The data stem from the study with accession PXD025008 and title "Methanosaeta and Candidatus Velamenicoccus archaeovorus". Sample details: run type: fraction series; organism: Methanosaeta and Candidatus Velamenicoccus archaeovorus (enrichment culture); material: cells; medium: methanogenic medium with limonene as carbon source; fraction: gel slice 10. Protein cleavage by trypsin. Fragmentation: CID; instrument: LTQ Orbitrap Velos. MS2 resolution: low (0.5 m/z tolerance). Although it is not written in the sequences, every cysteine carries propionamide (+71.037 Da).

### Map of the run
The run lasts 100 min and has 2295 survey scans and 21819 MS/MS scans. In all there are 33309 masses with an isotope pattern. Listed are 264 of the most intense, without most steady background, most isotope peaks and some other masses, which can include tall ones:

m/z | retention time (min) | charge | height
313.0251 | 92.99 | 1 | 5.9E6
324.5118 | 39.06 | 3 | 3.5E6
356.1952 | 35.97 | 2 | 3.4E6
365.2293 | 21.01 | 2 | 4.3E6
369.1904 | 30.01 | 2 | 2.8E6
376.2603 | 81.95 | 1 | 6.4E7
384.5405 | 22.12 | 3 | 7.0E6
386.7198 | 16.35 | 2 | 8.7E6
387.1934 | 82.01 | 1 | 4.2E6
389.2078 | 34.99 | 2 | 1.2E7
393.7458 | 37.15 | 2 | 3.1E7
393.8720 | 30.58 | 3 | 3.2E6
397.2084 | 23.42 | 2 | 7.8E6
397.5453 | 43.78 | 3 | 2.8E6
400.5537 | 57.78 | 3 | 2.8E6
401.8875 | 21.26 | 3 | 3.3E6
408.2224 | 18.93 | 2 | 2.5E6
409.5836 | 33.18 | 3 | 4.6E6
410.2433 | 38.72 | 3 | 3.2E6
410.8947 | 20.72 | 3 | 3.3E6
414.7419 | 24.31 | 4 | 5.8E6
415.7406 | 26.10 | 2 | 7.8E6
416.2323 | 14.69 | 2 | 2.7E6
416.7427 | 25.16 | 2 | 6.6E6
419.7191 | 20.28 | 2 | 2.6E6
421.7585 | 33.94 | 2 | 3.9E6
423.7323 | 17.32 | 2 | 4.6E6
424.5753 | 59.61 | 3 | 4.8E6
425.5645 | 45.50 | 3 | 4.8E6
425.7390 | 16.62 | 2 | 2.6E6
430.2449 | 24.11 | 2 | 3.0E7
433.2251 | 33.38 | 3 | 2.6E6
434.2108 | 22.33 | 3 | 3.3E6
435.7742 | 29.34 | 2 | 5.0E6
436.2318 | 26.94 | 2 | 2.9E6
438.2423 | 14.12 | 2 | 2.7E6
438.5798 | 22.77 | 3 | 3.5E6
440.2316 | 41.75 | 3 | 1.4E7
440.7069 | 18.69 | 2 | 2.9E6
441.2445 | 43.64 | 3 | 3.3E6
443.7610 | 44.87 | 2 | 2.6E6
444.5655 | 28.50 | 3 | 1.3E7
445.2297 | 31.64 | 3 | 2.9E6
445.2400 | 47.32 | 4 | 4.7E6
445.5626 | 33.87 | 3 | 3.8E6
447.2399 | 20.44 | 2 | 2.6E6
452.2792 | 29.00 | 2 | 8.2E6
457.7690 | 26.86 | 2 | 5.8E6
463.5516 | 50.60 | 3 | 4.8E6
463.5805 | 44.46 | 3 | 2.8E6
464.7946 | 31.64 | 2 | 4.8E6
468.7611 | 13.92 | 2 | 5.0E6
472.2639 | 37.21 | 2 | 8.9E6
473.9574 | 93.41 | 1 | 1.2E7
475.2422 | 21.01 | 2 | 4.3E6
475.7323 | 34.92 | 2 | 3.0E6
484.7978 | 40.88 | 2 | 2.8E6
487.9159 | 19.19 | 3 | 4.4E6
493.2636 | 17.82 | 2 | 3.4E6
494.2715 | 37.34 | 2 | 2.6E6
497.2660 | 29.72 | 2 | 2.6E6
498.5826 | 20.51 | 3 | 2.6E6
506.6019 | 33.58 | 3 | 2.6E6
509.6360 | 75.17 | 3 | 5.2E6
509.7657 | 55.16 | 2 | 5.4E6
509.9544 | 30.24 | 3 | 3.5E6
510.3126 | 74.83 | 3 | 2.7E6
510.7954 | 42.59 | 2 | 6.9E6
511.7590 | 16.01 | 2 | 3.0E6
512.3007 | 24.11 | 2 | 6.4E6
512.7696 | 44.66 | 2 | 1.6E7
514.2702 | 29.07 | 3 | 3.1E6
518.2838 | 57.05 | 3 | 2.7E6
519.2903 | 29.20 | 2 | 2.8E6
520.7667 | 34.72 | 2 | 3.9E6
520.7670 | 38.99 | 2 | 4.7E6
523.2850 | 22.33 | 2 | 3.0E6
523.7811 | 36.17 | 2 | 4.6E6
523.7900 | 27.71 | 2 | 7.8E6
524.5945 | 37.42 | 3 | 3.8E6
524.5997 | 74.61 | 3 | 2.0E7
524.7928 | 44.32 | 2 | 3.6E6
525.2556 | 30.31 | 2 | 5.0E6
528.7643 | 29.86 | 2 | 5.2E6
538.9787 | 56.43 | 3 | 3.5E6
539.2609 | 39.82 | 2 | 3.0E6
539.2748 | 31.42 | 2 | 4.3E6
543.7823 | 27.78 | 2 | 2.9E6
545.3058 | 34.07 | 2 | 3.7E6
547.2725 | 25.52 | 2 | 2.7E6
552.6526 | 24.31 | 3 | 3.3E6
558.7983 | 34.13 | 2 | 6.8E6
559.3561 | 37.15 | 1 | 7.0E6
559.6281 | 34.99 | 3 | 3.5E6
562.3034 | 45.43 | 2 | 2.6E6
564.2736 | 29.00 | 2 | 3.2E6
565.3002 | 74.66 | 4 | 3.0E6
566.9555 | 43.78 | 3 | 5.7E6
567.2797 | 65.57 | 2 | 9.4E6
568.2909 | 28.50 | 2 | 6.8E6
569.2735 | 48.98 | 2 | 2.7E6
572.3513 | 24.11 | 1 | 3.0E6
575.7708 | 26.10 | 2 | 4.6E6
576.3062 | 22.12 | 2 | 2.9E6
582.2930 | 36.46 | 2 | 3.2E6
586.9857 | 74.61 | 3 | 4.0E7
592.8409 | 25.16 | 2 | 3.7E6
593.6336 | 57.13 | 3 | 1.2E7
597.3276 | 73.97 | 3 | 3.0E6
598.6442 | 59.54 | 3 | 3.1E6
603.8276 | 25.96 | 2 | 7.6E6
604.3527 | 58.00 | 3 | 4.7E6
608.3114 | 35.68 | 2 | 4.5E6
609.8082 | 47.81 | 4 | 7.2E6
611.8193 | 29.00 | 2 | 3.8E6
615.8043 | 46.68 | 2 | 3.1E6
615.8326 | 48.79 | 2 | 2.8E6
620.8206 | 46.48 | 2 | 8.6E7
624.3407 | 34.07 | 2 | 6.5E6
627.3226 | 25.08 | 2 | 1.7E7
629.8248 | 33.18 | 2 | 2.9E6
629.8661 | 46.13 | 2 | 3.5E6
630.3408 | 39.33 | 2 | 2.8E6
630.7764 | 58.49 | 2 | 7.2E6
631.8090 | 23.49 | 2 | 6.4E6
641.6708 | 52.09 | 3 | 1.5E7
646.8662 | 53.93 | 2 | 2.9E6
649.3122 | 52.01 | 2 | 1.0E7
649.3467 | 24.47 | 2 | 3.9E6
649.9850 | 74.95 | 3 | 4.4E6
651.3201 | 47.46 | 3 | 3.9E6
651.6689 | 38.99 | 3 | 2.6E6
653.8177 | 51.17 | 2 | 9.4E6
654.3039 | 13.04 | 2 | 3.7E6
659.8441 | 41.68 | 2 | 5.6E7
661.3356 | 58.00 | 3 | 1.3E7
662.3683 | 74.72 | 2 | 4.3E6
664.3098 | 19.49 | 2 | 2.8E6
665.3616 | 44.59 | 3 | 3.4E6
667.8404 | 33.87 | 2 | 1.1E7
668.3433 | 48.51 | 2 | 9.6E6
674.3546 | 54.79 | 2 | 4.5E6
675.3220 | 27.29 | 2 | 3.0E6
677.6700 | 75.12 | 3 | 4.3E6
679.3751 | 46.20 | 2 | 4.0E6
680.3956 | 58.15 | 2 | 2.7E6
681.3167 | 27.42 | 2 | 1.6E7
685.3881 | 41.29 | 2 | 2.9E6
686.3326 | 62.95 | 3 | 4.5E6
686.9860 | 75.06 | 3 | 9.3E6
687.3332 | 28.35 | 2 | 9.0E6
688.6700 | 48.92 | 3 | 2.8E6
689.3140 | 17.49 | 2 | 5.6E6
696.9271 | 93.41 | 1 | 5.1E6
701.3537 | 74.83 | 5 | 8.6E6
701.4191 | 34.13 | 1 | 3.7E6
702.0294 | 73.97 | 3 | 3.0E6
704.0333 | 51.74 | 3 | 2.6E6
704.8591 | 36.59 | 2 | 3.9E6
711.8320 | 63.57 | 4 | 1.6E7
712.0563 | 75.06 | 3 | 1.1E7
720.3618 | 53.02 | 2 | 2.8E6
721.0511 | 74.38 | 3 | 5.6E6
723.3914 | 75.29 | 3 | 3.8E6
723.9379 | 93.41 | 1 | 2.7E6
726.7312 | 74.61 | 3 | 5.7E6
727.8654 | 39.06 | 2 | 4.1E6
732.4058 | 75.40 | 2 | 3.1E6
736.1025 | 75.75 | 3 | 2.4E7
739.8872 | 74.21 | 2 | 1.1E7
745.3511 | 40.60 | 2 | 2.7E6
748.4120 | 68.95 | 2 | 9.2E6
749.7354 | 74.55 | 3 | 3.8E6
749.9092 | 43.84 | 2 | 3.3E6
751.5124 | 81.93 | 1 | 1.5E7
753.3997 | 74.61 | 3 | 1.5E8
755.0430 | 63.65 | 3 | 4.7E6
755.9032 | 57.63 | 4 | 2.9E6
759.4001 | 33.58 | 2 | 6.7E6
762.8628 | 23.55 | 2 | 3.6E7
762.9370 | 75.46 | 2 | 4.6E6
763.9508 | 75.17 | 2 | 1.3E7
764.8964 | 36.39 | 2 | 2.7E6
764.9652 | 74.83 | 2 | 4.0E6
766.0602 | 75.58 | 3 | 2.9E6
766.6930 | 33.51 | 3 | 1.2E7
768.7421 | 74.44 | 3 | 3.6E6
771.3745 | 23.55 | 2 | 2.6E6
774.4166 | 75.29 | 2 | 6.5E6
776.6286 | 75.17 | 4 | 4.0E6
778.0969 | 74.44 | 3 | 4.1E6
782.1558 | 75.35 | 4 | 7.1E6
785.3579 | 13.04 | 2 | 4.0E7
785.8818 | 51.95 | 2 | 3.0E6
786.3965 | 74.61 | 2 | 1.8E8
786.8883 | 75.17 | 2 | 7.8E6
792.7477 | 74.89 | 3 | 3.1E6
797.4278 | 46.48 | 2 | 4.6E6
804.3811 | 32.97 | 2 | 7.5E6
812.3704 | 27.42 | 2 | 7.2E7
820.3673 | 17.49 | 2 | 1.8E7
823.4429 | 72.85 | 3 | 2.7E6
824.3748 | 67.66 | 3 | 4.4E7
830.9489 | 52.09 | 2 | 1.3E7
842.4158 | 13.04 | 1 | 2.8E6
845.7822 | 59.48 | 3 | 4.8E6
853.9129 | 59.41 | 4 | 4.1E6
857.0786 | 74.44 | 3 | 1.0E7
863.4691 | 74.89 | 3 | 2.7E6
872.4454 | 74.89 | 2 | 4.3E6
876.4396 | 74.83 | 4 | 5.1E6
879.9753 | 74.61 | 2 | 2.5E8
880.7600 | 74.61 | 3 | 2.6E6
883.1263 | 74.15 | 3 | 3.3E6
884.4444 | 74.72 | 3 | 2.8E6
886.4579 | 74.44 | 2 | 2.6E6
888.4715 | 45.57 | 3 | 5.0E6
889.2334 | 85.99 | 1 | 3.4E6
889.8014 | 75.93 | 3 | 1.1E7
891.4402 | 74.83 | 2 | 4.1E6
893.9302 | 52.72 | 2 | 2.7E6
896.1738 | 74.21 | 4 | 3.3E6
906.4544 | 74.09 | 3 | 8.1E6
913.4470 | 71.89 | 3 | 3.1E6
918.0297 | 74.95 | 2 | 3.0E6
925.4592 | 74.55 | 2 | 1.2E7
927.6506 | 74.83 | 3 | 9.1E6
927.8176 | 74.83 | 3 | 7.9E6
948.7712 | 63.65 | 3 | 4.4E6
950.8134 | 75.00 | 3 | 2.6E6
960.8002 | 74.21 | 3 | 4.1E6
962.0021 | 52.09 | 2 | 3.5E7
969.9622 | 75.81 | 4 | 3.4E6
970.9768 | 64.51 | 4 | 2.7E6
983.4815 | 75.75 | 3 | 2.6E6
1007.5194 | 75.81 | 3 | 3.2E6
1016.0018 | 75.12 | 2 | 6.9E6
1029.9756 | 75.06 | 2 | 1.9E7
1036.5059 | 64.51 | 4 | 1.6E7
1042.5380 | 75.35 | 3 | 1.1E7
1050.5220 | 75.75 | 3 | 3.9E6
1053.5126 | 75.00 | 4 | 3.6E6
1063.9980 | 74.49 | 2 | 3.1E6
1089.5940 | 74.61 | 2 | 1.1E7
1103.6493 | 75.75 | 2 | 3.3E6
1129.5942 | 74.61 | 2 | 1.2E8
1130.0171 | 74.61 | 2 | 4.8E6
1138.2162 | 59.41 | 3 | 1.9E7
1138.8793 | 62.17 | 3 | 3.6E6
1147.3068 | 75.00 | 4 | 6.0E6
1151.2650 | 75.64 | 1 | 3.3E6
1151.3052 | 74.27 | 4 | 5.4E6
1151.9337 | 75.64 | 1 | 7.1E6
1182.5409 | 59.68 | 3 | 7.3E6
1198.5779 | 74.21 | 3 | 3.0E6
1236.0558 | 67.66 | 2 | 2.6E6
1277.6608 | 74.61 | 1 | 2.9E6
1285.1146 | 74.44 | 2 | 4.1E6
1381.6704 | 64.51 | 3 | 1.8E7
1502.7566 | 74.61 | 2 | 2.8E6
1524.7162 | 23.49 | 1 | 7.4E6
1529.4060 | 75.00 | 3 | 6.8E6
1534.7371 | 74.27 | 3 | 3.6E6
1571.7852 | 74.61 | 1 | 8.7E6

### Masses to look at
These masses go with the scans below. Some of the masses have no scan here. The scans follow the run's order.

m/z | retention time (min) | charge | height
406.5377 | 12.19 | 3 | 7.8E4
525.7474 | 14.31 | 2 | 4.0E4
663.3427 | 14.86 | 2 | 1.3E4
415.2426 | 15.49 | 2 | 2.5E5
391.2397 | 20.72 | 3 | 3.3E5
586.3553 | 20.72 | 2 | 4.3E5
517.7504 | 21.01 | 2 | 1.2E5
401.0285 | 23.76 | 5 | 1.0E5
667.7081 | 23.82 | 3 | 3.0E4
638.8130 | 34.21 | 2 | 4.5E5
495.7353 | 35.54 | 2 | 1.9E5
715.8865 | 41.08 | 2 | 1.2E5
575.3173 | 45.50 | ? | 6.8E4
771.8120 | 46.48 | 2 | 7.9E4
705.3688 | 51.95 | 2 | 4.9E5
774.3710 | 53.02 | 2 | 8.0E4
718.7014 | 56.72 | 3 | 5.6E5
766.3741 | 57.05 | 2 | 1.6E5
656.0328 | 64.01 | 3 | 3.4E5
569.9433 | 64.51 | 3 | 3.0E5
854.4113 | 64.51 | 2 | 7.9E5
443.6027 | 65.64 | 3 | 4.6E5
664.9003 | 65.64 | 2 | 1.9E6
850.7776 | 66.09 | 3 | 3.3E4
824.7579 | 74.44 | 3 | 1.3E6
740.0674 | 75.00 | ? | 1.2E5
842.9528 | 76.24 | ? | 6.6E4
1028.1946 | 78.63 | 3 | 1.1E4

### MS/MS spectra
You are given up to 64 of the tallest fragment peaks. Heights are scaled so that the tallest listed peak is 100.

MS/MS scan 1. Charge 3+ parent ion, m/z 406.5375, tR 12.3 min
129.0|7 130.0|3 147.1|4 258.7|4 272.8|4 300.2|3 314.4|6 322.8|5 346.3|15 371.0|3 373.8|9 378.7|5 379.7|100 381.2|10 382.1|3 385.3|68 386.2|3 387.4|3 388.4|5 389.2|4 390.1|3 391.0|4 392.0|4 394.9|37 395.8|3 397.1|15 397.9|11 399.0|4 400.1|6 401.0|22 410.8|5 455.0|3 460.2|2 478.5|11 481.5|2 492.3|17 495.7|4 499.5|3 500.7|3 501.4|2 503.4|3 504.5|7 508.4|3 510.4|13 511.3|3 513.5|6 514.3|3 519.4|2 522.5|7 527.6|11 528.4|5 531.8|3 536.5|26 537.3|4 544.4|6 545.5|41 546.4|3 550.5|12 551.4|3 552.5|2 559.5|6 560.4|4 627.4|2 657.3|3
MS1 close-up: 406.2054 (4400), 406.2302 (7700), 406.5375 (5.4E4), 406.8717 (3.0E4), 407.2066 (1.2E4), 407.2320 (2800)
Top candidate: KREFM(ox)EYAK [moderate, 75%]
What each peak is: y1 = 147.1 | y3 = 381.2 | y4 = 510.4 | y5 = 657.3 | y8(2+) = 545.5 | b3-17 = 397.1 | b8-18(2+) or b8-17(2+) = 527.6 | b8(2+) or y8-18(2+) = 536.5 | precursor-18(3+) = 401.0 | y3+i = 382.1 | y4+i = 511.3

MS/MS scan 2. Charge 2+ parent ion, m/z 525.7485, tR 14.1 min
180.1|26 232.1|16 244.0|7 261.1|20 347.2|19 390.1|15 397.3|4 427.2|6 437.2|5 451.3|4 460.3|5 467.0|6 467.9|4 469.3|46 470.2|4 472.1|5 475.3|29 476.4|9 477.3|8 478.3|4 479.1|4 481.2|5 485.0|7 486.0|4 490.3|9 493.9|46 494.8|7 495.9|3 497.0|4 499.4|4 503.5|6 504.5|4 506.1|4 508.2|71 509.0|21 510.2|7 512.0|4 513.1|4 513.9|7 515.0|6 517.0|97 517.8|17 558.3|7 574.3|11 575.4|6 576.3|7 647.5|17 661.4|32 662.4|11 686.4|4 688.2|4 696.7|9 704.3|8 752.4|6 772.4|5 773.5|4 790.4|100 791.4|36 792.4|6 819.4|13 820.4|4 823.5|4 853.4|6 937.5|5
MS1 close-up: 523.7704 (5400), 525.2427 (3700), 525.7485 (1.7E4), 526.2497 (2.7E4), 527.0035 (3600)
Top candidate: IM(ox)ESVQDGR [very high, 99%]
What each peak is: y2 = 232.1 | y3 = 347.2 | y4 = 475.3 | y5 = 574.3 | y6 = 661.4 | y7 = 790.4 | y8 = 937.5 | y8(2+) = 469.3 | b2 = 261.1 | b3 = 390.1 | b5 = 576.3 | b6 = 704.3 | b7 = 819.4 | y7-18 = 772.4 | b5-18 = 558.3 | b6-18 = 686.4 | precursor-18(2+) = 517.0 | y4+i = 476.4 | y6+i = 662.4 | y7+i = 791.4 | b7+i = 820.4

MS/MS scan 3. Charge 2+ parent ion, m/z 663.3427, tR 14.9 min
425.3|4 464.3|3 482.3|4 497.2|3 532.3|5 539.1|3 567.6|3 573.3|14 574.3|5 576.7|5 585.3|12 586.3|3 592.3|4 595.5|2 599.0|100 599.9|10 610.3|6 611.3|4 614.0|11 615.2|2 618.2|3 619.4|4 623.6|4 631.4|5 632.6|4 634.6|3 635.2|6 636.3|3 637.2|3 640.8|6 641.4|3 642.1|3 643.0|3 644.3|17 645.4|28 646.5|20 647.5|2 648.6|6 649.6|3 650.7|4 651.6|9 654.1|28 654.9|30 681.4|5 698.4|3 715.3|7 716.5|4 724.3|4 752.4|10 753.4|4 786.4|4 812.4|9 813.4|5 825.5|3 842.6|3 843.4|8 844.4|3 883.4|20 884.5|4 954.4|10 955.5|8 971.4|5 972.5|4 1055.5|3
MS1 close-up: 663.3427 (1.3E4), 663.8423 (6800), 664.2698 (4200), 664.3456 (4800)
Top candidate: unidentified

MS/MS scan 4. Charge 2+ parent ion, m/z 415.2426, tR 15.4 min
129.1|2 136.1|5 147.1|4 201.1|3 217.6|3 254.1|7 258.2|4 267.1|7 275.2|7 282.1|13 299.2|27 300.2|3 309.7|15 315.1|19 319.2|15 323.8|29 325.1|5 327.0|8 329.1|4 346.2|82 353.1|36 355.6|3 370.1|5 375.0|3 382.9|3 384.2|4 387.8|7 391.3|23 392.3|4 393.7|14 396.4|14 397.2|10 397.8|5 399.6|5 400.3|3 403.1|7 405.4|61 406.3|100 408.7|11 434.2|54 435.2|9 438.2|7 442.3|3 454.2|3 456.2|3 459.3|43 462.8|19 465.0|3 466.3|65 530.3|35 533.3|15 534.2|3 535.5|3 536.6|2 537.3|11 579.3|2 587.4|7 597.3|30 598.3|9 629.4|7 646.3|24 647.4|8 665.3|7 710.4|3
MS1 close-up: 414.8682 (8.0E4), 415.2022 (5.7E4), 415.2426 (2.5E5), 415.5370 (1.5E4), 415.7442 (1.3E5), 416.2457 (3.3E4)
Top candidate: EAVALAQK [high, 95%]
What each peak is: y1 = 147.1 | y2 = 275.2 | y3 = 346.2 | y4 = 459.3 | y5 = 530.3 | y6 = 629.4 | y6(2+) = 315.1 | b2 = 201.1 | y1-18 = 129.1 | y2-17 = 258.2 | y3-17 = 329.1 | y4-17 = 442.3 | b3-18 = 282.1 | b4-18 = 353.1 | b5-18 = 466.3 | b6-18 = 537.3 | b7-18 = 665.3 | precursor-18(2+) = 406.3

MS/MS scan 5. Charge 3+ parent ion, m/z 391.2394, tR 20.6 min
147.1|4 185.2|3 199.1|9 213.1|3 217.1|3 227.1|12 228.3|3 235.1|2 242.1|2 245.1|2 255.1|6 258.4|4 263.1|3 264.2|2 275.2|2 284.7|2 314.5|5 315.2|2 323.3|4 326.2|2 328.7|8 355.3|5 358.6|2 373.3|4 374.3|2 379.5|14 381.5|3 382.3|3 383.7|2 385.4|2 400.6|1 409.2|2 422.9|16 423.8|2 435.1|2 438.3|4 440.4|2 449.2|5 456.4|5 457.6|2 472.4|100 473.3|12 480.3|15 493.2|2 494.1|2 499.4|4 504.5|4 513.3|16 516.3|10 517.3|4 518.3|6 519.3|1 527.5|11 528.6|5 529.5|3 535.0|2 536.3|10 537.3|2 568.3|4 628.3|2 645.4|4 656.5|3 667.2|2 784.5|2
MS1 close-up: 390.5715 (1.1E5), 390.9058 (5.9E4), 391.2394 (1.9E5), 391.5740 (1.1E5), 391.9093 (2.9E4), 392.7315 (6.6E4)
Top candidate: KIITAEQLQK [very high, 99%]
What each peak is: y1 = 147.1 | y2 = 275.2 | y4 = 516.3 | y5 = 645.4 | y5(2+) = 323.3 | b3 = 355.3 | b4 = 456.4 | b5 = 527.5 | b6 = 656.5 | b6(2+) = 328.7 | b7 = 784.5 | b9(2+) or y9-18(2+) = 513.3 | b4+i = 457.6 | y4+i = 517.3 | b5+i = 528.6

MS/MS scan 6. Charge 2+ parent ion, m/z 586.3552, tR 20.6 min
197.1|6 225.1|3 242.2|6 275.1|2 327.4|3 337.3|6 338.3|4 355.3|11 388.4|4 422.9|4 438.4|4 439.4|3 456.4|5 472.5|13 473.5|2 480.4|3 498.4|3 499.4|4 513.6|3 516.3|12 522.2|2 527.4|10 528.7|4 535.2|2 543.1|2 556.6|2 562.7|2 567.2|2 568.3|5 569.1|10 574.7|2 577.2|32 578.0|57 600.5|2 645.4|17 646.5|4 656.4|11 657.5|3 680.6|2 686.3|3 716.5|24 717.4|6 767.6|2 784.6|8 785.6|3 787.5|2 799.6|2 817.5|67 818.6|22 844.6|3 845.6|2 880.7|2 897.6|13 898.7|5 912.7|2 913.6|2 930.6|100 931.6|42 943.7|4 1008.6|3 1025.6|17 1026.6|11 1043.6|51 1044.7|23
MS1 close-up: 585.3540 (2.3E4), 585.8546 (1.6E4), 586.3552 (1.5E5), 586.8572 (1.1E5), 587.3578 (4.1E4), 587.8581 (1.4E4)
The same neutral mass as scan 5, in a different charge state and at about the same time. The peaks in common include that scan's b3, b4, b5, b6, b7, y2, y4 and y5.
Top candidate: KIITAEQLQK [very high, 99%]
What each peak is: y2 = 275.1 | y3 = 388.4 | y4 = 516.3 | y5 = 645.4 | y6 = 716.5 | y7 = 817.5 | y8 = 930.6 | y9 = 1043.6 | b2 = 242.2 | b3 = 355.3 | b4 = 456.4 | b5 = 527.4 | b6 = 656.4 | b7 = 784.6 | b8 = 897.6 | b9 = 1025.6 | y4-18 = 498.4 | y8-18 = 912.7 | b2-17 = 225.1 | b3-18 = 337.3 | b4-18 = 438.4 | b9-17 = 1008.6 | a3 = 327.4 | precursor-18(2+) = 577.2 | y5+i = 646.5 | b6+i = 657.5 | y6+i = 717.4 | b7+i = 785.6 | y7+i = 818.6 | b8+i = 898.7 | y8+i = 931.6 | y9+i = 1044.7

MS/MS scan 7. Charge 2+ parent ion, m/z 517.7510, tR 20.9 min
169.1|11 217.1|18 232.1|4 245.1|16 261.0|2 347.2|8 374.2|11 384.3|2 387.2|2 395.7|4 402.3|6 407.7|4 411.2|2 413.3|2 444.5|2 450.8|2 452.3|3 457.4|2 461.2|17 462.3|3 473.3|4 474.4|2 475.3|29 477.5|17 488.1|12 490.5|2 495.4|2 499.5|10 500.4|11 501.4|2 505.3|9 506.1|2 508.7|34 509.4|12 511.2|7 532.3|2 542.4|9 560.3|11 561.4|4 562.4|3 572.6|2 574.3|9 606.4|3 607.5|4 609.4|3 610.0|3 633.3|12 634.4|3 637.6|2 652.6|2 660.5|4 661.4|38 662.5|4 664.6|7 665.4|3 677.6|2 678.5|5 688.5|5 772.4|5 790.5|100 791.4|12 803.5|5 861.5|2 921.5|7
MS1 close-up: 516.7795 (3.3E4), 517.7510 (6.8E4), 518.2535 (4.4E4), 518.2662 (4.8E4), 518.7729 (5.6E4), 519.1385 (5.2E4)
Against scan 2, the neutral mass is about 16.00 Da lighter. Shared peaks include scan 2's y2, y3, y4, y5, y6 and y7. Moved by the same mass: scan 2's b2 to 245.1, b3 to 374.2, b5 to 560.3, b6 to 688.5, b7 to 803.5.
Top candidate: IMESVQDGR [very high, 99%]
What each peak is: y2 = 232.1 | y3 = 347.2 | y4 = 475.3 | y5 = 574.3 | y6 = 661.4 | y7 = 790.5 | y7(2+) = 395.7 | y8 = 921.5 | b2 = 245.1 | b3 = 374.2 | b4 = 461.2 | b5 = 560.3 | b6 = 688.5 | b7 = 803.5 | y4-18 = 457.4 | y7-18 = 772.4 | b5-18 = 542.4 | a2 = 217.1 | a5 = 532.3 | precursor-18(2+) = 508.7 | b4+i = 462.3 | b5+i = 561.4 | y6+i = 662.5 | y7+i = 791.4

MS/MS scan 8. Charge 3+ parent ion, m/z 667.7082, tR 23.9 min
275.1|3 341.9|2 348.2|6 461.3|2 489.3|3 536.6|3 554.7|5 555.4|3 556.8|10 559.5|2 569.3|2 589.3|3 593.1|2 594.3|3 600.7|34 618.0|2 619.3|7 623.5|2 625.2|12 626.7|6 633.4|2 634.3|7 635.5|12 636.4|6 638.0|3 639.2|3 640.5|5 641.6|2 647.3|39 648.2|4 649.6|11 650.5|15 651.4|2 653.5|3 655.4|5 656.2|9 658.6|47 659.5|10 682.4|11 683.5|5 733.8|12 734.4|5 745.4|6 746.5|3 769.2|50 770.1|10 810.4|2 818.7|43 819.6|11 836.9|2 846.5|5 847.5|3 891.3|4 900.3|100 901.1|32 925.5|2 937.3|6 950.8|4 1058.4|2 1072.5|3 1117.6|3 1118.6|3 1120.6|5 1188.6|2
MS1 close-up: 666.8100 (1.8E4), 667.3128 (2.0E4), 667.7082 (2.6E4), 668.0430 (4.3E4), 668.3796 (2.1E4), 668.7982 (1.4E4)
Top candidate: TTYVAEVELGKKPGQRPK [very high, 99%]
What each peak is: y6 = 682.4 | y13(2+) = 733.8 | y14(2+) = 769.2 | y15(2+) = 818.7 | y16(2+) = 900.3 | y16(3+) = 600.7 | b3-18 = 348.2 | b6-18 = 647.3 | b6-18+i = 648.2 | y6+i = 683.5

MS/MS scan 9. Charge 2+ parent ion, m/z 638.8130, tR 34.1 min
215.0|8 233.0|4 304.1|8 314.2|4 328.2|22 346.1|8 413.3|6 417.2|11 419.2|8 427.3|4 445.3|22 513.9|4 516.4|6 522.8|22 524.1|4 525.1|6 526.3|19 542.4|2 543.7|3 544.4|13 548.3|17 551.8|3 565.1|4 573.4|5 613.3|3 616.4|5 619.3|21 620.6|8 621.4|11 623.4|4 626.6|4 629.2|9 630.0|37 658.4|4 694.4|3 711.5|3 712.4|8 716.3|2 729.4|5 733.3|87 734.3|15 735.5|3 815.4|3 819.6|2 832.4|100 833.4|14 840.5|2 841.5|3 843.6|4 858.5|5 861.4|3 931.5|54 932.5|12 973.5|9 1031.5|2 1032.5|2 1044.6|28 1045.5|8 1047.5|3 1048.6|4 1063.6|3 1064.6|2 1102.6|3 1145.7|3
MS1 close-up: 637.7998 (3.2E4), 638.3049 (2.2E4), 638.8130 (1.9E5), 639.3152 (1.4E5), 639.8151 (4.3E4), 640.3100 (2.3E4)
Top candidate: MTIVVNAEDER [very high, 99%]
What each peak is: y2 = 304.1 | y3 = 419.2 | y4 = 548.3 | y5 = 619.3 | y6 = 733.3 | y7 = 832.4 | y8 = 931.5 | y9 = 1044.6 | y9(2+) = 522.8 | y10 = 1145.7 | y10(2+) = 573.4 | b2 = 233.0 | b3 = 346.1 | b4 = 445.3 | b5 = 544.4 | b6 = 658.4 | b7 = 729.4 | b8 = 858.5 | b9 = 973.5 | b10 = 1102.6 | y6-17 = 716.3 | y7-17 = 815.4 | b2-18 = 215.0 | b3-18 = 328.2 | b4-18 = 427.3 | b5-18 = 526.3 | b7-18 = 711.5 | b7-17 = 712.4 | b8-18 = 840.5 | b8-17 = 841.5 | a5 = 516.4 | a4 or y7(2+) = 417.2 | precursor-18(2+) = 630.0 | y6+i = 734.3 | y7+i = 833.4 | y8+i = 932.5 | y9+i = 1045.5

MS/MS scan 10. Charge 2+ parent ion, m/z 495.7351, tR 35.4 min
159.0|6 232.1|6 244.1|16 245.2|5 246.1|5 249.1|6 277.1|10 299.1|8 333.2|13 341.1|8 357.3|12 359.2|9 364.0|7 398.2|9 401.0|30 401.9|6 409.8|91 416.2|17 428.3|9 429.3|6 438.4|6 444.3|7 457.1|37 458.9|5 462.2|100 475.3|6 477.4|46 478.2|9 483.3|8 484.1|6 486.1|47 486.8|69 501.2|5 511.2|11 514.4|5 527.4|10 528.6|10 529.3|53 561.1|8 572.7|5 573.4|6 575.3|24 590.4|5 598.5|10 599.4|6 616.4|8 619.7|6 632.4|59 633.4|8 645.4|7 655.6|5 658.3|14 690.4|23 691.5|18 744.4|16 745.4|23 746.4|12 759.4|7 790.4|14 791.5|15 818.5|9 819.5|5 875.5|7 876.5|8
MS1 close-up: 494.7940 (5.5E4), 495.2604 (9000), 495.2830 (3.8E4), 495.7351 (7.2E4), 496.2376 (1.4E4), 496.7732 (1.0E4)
Top candidate: GDWGIETGR [very high, 99%]
What each peak is: y2 = 232.1 | y3 = 333.2 | y4 = 462.2 | y5 = 575.3 | y6 = 632.4 | y7 = 818.5 | y7(2+) = 409.8 | b3 = 359.2 | b4 = 416.2 | b5 = 529.3 | b6 = 658.3 | b7 = 759.4 | y4-18 = 444.3 | b3-18 = 341.1 | b4-18 = 398.2 | b5-18 = 511.2 | a5 = 501.2 | precursor-18(2+) = 486.8 | immonium W = 159.0 | y6+i = 633.4 | y7+i = 819.5

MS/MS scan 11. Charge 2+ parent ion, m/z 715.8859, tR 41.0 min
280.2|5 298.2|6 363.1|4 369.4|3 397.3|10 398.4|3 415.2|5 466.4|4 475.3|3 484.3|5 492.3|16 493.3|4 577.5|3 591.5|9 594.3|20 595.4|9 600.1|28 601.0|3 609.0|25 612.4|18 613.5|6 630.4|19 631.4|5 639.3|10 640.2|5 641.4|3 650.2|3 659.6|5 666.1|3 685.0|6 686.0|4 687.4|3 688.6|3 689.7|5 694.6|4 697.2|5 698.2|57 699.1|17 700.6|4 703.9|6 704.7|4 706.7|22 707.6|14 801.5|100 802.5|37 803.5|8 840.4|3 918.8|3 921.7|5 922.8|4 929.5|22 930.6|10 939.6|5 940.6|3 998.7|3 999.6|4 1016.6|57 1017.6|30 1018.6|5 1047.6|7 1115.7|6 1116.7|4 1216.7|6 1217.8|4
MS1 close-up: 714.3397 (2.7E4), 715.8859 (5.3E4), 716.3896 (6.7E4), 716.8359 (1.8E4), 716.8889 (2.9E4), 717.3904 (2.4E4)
Top candidate: LTTVSQPIVEMGR [very high, 99%]
What each peak is: y3 = 363.1 | y4 = 492.3 | y5 = 591.5 | y7 = 801.5 | y8 = 929.5 | y9 = 1016.6 | y10 = 1115.7 | y11 = 1216.7 | y11(2+) = 609.0 | y12(2+) = 659.6 | b6 = 630.4 | b9 = 939.6 | y4-17 = 475.3 | y6-17 = 687.4 | y9-18 = 998.7 | y9-17 = 999.6 | y11-18(2+) = 600.1 | b3-18 = 298.2 | b4-18 = 397.3 | b5-18 = 484.3 | b6-18 = 612.4 | b9-18 = 921.7 | precursor-18(2+) = 706.7 | y4+i = 493.3 | b6+i = 631.4 | y7+i = 802.5 | y8+i = 930.6 | b9+i = 940.6 | y9+i = 1017.6 | y10+i = 1116.7 | y11+i = 1217.8

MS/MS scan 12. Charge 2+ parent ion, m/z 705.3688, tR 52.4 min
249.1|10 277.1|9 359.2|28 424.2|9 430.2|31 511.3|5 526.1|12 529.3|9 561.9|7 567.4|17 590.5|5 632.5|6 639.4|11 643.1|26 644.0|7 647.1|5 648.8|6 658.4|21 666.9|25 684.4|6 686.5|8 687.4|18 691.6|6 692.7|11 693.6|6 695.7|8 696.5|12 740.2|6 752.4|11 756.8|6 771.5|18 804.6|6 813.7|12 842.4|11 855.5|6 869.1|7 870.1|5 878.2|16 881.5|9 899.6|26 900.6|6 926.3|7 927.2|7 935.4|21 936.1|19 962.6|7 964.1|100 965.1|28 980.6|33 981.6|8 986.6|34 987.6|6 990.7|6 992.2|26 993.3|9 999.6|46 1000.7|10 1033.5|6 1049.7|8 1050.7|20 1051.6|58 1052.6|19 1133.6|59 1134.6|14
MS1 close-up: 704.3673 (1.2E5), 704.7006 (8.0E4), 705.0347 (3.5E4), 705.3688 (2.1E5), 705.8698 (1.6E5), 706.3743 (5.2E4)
Top candidate: LYFSGAIEVAPDK [very high, 99%]
What each peak is: y3 = 359.2 | y4 = 430.2 | y5 = 529.3 | y6 = 658.4 | y7 = 771.5 | y8 = 842.4 | y9 = 899.6 | y10 = 986.6 | y11 = 1133.6 | y11(2+) = 567.4 | y12(2+) = 648.8 | b2 = 277.1 | b3 = 424.2 | b4 = 511.3 | b6 = 639.4 | b7 = 752.4 | b8 = 881.5 | b9 = 980.6 | b10 = 1051.6 | b9-18 = 962.6 | b10-18 = 1033.5 | a2 = 249.1 | precursor-18(2+) = 696.5 | y9+i = 900.6 | b9+i = 981.6 | y10+i = 987.6 | b10+i = 1052.6 | y11+i = 1134.6

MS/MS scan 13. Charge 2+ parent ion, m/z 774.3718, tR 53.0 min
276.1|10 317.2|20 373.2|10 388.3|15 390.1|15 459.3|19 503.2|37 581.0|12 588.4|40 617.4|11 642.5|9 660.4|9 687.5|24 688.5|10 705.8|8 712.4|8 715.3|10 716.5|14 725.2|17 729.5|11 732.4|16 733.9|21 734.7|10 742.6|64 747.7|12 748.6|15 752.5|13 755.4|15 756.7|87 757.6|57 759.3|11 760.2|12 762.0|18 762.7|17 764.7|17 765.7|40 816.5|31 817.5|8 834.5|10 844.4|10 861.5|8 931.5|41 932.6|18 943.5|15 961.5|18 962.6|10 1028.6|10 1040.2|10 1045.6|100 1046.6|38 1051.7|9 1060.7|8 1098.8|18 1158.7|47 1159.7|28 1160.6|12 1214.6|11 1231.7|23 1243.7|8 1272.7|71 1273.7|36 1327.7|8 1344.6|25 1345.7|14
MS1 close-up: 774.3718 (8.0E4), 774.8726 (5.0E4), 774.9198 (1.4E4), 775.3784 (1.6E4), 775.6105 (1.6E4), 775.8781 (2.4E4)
Top candidate: M(ox)QNLNDEVEAALGK [very high, 99%]
What each peak is: y3 = 317.2 | y4 = 388.3 | y5 = 459.3 | y6 = 588.4 | y7 = 687.5 | y8 = 816.5 | y9 = 931.5 | y10 = 1045.6 | y11 = 1158.7 | y12 = 1272.7 | b2 = 276.1 | b3 = 390.1 | b4 = 503.2 | b5 = 617.4 | b6 = 732.4 | b7 = 861.5 | b12 = 1344.6 | b3-17 = 373.2 | b6-17 = 715.3 | b7-17 = 844.4 | b8-17 = 943.5 | b11-17 = 1214.6 | b12-17 = 1327.7 | precursor-18(2+) = 765.7 | y7+i = 688.5 | y8+i = 817.5 | y9+i = 932.6 | y10+i = 1046.6 | y11+i = 1159.7 | y12+i = 1273.7 | b12+i = 1345.7

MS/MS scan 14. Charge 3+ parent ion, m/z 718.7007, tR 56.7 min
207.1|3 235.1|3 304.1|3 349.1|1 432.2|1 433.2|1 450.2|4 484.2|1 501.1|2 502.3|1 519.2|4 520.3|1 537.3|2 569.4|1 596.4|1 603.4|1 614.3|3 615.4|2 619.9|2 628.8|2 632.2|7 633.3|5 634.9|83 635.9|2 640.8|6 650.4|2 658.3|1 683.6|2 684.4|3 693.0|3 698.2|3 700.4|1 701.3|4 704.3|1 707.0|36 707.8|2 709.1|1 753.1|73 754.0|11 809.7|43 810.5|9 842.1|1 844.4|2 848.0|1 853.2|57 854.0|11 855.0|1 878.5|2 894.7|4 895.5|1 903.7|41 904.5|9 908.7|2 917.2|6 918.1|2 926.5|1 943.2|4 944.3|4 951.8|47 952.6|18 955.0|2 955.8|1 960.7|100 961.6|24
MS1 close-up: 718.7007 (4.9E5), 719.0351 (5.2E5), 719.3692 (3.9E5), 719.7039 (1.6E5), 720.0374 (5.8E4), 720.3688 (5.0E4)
Top candidate: SFNTSLPVVMVTGYPKEER [very high, 99%]
What each peak is: y2 = 304.1 | y13(2+) = 753.1 | y14(2+) = 809.7 | y15(2+) = 853.2 | y16(2+) = 903.7 | y17(2+) = 960.7 | y17(3+) = 640.8 | b2 = 235.1 | b4 = 450.2 | b6 = 650.4 | b5-18 = 519.2 | b6-18 = 632.2 | a2 = 207.1 | b5-18+i = 520.3

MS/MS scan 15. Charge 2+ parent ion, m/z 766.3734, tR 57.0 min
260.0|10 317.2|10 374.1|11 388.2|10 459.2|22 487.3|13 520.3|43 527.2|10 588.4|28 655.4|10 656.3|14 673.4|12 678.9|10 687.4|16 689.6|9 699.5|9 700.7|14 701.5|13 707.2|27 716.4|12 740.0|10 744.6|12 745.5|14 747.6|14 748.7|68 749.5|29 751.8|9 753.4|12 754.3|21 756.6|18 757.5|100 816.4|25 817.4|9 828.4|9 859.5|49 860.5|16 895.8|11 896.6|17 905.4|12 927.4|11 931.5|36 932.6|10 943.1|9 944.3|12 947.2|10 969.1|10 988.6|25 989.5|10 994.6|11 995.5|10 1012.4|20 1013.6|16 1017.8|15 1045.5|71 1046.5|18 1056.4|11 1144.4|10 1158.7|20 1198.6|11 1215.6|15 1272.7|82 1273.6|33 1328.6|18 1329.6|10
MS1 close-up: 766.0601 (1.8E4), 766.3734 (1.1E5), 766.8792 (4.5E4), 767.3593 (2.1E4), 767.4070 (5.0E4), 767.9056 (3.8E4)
Relative to scan 13, the neutral mass is about 16.00 Da lighter. The peaks in common include that scan's y4, y6, y7, y8, y9, y10, y11 and y12. Shifted by that mass: that scan's b2 to 260.0, b3 to 374.1, b4 to 487.3, b6 to 716.4, b12 to 1328.6.
Top candidate: MQNLNDEVEAALGK [very high, 99%]
What each peak is: y3 = 317.2 | y4 = 388.2 | y6 = 588.4 | y7 = 687.4 | y8 = 816.4 | y9 = 931.5 | y10 = 1045.5 | y11 = 1158.7 | y12 = 1272.7 | b2 = 260.0 | b3 = 374.1 | b4 = 487.3 | b6 = 716.4 | b8 = 944.3 | b10 = 1144.4 | b11 = 1215.6 | b12 = 1328.6 | b7-17 = 828.4 | b8-17 = 927.4 | b9-17 = 1056.4 | b11-17 = 1198.6 | y5 or a4 = 459.2 | precursor-18(2+) = 757.5 | y8+i = 817.4 | y9+i = 932.6 | y10+i = 1046.5 | y12+i = 1273.6 | b12+i = 1329.6

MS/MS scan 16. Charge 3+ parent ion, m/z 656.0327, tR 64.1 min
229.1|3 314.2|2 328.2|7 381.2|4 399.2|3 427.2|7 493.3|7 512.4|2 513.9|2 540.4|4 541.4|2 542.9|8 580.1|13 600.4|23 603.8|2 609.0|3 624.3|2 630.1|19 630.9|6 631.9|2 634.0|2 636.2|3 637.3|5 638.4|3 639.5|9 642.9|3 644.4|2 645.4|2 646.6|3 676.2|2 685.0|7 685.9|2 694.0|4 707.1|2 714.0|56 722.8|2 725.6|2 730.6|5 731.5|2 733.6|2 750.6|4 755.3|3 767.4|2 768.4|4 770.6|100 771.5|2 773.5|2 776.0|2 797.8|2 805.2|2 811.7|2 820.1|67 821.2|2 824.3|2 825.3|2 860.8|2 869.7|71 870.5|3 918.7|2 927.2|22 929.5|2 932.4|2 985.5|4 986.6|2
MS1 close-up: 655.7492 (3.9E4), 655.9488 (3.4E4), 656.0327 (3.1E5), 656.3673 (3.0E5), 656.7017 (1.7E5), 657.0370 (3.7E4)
Top candidate: IDVVLNIDVPDEELVKR [very high, 99%]
What each peak is: y6 = 773.5 | y8 = 985.5 | y8(2+) = 493.3 | y9(2+) = 542.9 | y10(2+) = 600.4 | y12(2+) = 714.0 | y13(2+) = 770.6 | y14(2+) = 820.1 | y15(2+) = 869.7 | y15(3+) = 580.1 | y16(2+) = 927.2 | b2 = 229.1 | b3 = 328.2 | b4 = 427.2 | b5 = 540.4 | b7 = 767.4 | b6-17 = 637.3 | b5+i = 541.4 | b6-17+i = 638.4 | y8+i = 986.6

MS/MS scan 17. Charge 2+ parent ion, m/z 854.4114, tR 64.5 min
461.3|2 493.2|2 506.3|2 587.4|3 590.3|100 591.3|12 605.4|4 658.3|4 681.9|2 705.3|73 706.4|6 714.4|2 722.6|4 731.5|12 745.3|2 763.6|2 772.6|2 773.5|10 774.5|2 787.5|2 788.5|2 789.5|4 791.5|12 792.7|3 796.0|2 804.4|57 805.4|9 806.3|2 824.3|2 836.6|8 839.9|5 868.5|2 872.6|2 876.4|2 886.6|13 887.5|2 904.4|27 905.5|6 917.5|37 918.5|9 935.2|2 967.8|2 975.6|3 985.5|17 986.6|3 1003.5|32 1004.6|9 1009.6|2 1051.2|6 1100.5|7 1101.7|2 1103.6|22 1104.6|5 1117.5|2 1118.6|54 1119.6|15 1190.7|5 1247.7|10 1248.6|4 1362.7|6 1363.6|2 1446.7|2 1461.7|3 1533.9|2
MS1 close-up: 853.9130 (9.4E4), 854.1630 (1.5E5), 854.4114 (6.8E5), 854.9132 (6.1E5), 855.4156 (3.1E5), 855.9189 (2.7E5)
Top candidate: FVVDGSWIVDPGCSR [very high, 99%]
What each peak is: y4 = 493.2 | y5 = 590.3 | y6 = 705.3 | y7 = 804.4 | y8 = 917.5 | y9 = 1103.6 | y10 = 1190.7 | y11 = 1247.7 | y12 = 1362.7 | y13 = 1461.7 | y13(2+) = 731.5 | b4 = 461.3 | b6 = 605.4 | b7 = 791.5 | b8 = 904.4 | b9 = 1003.5 | b10 = 1118.6 | b13 = 1446.7 | b7-18 = 773.5 | b8-18 = 886.6 | b9-18 = 985.5 | b10-18 = 1100.5 | y5+i = 591.3 | y6+i = 706.4 | b7-18+i = 774.5 | y7+i = 805.4 | b8-18+i = 887.5 | b8+i = 905.5 | y8+i = 918.5 | b9-18+i = 986.6 | b9+i = 1004.6 | b10-18+i = 1101.7 | y9+i = 1104.6 | b10+i = 1119.6 | y11+i = 1248.6 | y12+i = 1363.6

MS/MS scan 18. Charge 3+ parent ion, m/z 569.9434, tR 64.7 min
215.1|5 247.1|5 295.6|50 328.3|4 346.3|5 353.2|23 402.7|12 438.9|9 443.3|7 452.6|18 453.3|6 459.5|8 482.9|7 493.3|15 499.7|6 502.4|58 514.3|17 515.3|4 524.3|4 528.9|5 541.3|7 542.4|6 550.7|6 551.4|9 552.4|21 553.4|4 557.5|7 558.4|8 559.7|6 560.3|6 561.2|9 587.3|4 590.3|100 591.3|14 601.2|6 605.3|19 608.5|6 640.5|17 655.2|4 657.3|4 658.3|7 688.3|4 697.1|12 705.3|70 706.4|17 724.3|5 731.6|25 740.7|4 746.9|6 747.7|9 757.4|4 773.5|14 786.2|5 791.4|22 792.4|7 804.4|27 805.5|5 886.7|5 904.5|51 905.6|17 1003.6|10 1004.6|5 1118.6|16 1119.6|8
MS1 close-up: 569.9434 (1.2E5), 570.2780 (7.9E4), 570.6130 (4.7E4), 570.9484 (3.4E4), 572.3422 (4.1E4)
The same neutral mass as scan 17, in a different charge state and at about the same time. The peaks in common include that scan's b8, b9, b10, y4, y5, y6, y7 and y13(2+).
Top candidate: FVVDGSWIVDPGCSR [very high, 99%]
What each peak is: y4 = 493.3 | y5 = 590.3 | y5(2+) = 295.6 | y6 = 705.3 | y6(2+) = 353.2 | y7 = 804.4 | y7(2+) = 402.7 | y8(2+) = 459.5 | y9(2+) = 552.4 | y13(2+) = 731.6 | b3 = 346.3 | b6 = 605.3 | b7 = 791.4 | b8 = 904.5 | b8(2+) = 452.6 | b9 = 1003.6 | b9(2+) = 502.4 | b10 = 1118.6 | b11(2+) = 608.5 | y6-17 = 688.3 | b3-18 = 328.3 | b4-18 = 443.3 | b7-18 = 773.5 | y5+i = 591.3 | y6+i = 706.4 | b7+i = 792.4 | y7+i = 805.5 | b8+i = 905.6 | b9+i = 1004.6 | b10+i = 1119.6

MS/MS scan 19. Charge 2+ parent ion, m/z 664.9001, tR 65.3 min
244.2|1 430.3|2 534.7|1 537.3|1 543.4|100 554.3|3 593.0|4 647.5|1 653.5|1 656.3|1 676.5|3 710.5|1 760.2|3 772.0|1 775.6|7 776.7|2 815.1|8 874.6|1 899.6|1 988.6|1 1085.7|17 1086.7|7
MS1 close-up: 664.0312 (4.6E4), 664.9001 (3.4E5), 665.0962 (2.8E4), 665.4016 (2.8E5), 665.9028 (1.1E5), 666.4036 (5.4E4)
Top candidate: SGVPNVVFVGLLK [very high, 99%]
What each peak is: y4 = 430.3 | y6 = 676.5 | y7 = 775.6 | y10 = 1085.7 | y10(2+) = 543.4 | y11(2+) = 593.0 | b3 = 244.2 | b6 = 554.3 | b7 = 653.5 | b9 = 899.6 | b6-17 = 537.3 | y7+i = 776.7 | y10+i = 1086.7

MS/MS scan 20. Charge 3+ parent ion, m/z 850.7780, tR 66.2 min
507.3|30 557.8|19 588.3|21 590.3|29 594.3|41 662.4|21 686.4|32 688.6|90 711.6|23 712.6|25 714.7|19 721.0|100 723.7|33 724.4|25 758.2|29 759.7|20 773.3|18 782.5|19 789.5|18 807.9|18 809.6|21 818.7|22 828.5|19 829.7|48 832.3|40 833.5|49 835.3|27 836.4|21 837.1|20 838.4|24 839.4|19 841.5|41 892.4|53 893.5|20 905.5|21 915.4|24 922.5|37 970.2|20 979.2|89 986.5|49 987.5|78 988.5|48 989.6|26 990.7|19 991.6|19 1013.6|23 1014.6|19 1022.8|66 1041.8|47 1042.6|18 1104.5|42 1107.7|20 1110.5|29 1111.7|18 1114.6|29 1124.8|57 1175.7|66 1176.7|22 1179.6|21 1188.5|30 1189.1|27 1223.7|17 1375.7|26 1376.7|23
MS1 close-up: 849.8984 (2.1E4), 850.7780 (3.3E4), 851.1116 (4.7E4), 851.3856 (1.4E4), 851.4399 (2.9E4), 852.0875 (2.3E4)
Top candidate: EEFRQTSLIAPVCIGQISGFGAR [very high, 99%]
What each peak is: y5 = 507.3 | y6 = 594.3 | y8 = 835.3 | y9 = 892.4 | y11(2+) = 590.3 | y13 = 1375.7 | y13(2+) = 688.6 | y14(2+) = 723.7 | y16(2+) = 837.1 | b9 = 1104.5 | b10 = 1175.7 | b10(2+) = 588.3 | b12(2+) = 686.4 | b14(2+) = 829.7 | b16(2+) = 922.5 | b17(2+) = 979.2 | b18(2+) = 1022.8 | b20(2+) = 1124.8 | b22(2+) = 1188.5 | b17-18(2+) = 970.2 | b18-18(2+) = 1013.6 | b13(2+) or b6-18 = 773.3 | y11 or b22-18(2+) = 1179.6 | y9+i = 893.5 | b10+i = 1176.7 | y13+i = 1376.7

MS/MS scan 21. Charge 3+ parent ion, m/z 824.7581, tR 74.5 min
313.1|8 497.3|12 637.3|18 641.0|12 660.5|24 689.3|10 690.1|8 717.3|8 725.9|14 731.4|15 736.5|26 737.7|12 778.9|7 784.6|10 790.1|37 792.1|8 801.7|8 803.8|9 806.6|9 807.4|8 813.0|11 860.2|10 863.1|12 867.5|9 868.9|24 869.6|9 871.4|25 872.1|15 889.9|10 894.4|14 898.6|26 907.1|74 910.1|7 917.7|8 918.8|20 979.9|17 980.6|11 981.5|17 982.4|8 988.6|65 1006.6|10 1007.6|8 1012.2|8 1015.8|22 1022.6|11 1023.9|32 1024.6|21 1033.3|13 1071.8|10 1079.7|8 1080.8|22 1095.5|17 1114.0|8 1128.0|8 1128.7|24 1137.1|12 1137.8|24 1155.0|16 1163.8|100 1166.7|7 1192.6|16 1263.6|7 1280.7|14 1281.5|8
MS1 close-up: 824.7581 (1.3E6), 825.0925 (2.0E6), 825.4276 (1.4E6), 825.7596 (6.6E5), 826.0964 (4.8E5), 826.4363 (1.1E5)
Top candidate: AQLLAYAYQGLNANNMVYDLVK [very high, 99%]
What each peak is: y5 = 637.3 | y6 = 736.5 | y7 = 867.5 | y8 = 981.5 | y9 = 1095.5 | y10 = 1166.7 | y11 = 1280.7 | y11(2+) = 641.0 | y13(2+) = 725.9 | y14(2+) = 790.1 | y15(2+) = 871.4 | y16(2+) = 907.1 | y17(2+) = 988.6 | y18(2+) = 1023.9 | y19(2+) = 1080.8 | y20(2+) = 1137.1 | b3 = 313.1 | b5 = 497.3 | b6 = 660.5 | b7 = 731.4 | b8 = 894.4 | b9 = 1022.6 | b10 = 1079.7 | b11 = 1192.6 | b13(2+) = 689.3 | b16(2+) = 868.9 | b17(2+) = 918.8 | b20(2+) = 1114.0 | b21(2+) = 1163.8 | y11-17 = 1263.6 | y8+i = 982.4 | y11+i = 1281.5

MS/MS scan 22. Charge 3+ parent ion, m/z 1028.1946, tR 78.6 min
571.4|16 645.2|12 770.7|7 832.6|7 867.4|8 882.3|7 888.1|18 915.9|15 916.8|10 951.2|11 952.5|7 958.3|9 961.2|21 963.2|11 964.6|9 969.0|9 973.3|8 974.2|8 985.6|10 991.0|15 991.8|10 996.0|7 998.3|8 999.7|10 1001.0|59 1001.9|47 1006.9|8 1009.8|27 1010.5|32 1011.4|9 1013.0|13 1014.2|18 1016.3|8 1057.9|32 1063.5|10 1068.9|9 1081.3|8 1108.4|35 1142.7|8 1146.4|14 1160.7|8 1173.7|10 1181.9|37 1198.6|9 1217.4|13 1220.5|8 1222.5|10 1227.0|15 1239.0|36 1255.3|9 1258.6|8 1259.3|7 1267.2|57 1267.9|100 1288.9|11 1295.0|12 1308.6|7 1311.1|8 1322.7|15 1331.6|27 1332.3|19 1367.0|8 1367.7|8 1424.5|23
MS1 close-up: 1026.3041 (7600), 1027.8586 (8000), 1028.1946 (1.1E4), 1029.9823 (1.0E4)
Top candidate: SFDAQGNFTIGITEQAIFPEVDVDKIAR isolated at M+1 [high, 85%]
What each peak is: y16(2+) = 915.9 | y18(2+) = 1001.0 | y19(2+) = 1057.9 | y20(2+) = 1108.4 | y21(2+) = 1181.9 | y22(2+) = 1239.0 | y23(2+) = 1267.2 | y24(2+) = 1331.6 | y25(2+) = 1367.0 | y26(2+) = 1424.5 | b8 = 867.4 | b10 = 1081.3 | b10-18 = 1063.5 | b19-18(2+) = 1010.5 | y10(2+) or y15-18(3+) = 571.4

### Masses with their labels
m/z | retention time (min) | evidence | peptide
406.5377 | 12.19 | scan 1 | KREFM(ox)EYAK (uncertain)
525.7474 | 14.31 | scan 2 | IM(ox)ESVQDGR
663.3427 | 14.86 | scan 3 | unknown
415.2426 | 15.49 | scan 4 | EAVALAQK
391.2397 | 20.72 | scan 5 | KIITAEQLQK
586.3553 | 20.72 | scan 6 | KIITAEQLQK
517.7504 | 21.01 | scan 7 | IMESVQDGR
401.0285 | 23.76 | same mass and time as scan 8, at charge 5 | TTYVAEVELGKKPGQRPK
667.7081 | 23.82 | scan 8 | TTYVAEVELGKKPGQRPK
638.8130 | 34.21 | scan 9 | MTIVVNAEDER
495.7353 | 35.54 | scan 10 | GDWGIETGR
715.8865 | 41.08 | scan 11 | LTTVSQPIVEMGR
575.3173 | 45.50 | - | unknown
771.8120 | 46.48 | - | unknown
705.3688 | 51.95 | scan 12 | LYFSGAIEVAPDK
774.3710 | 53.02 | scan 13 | M(ox)QNLNDEVEAALGK
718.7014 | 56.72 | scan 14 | SFNTSLPVVMVTGYPKEER
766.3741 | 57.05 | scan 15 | MQNLNDEVEAALGK
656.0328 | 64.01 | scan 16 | IDVVLNIDVPDEELVKR
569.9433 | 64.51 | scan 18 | FVVDGSWIVDPGCSR
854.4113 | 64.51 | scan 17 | FVVDGSWIVDPGCSR
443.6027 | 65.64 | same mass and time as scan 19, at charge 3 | SGVPNVVFVGLLK
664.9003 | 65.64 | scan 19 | SGVPNVVFVGLLK
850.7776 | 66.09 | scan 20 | EEFRQTSLIAPVCIGQISGFGAR
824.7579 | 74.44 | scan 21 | AQLLAYAYQGLNANNMVYDLVK
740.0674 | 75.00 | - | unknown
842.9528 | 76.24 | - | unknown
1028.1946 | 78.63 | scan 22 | SFDAQGNFTIGITEQAIFPEVDVDKIAR isolated at M+1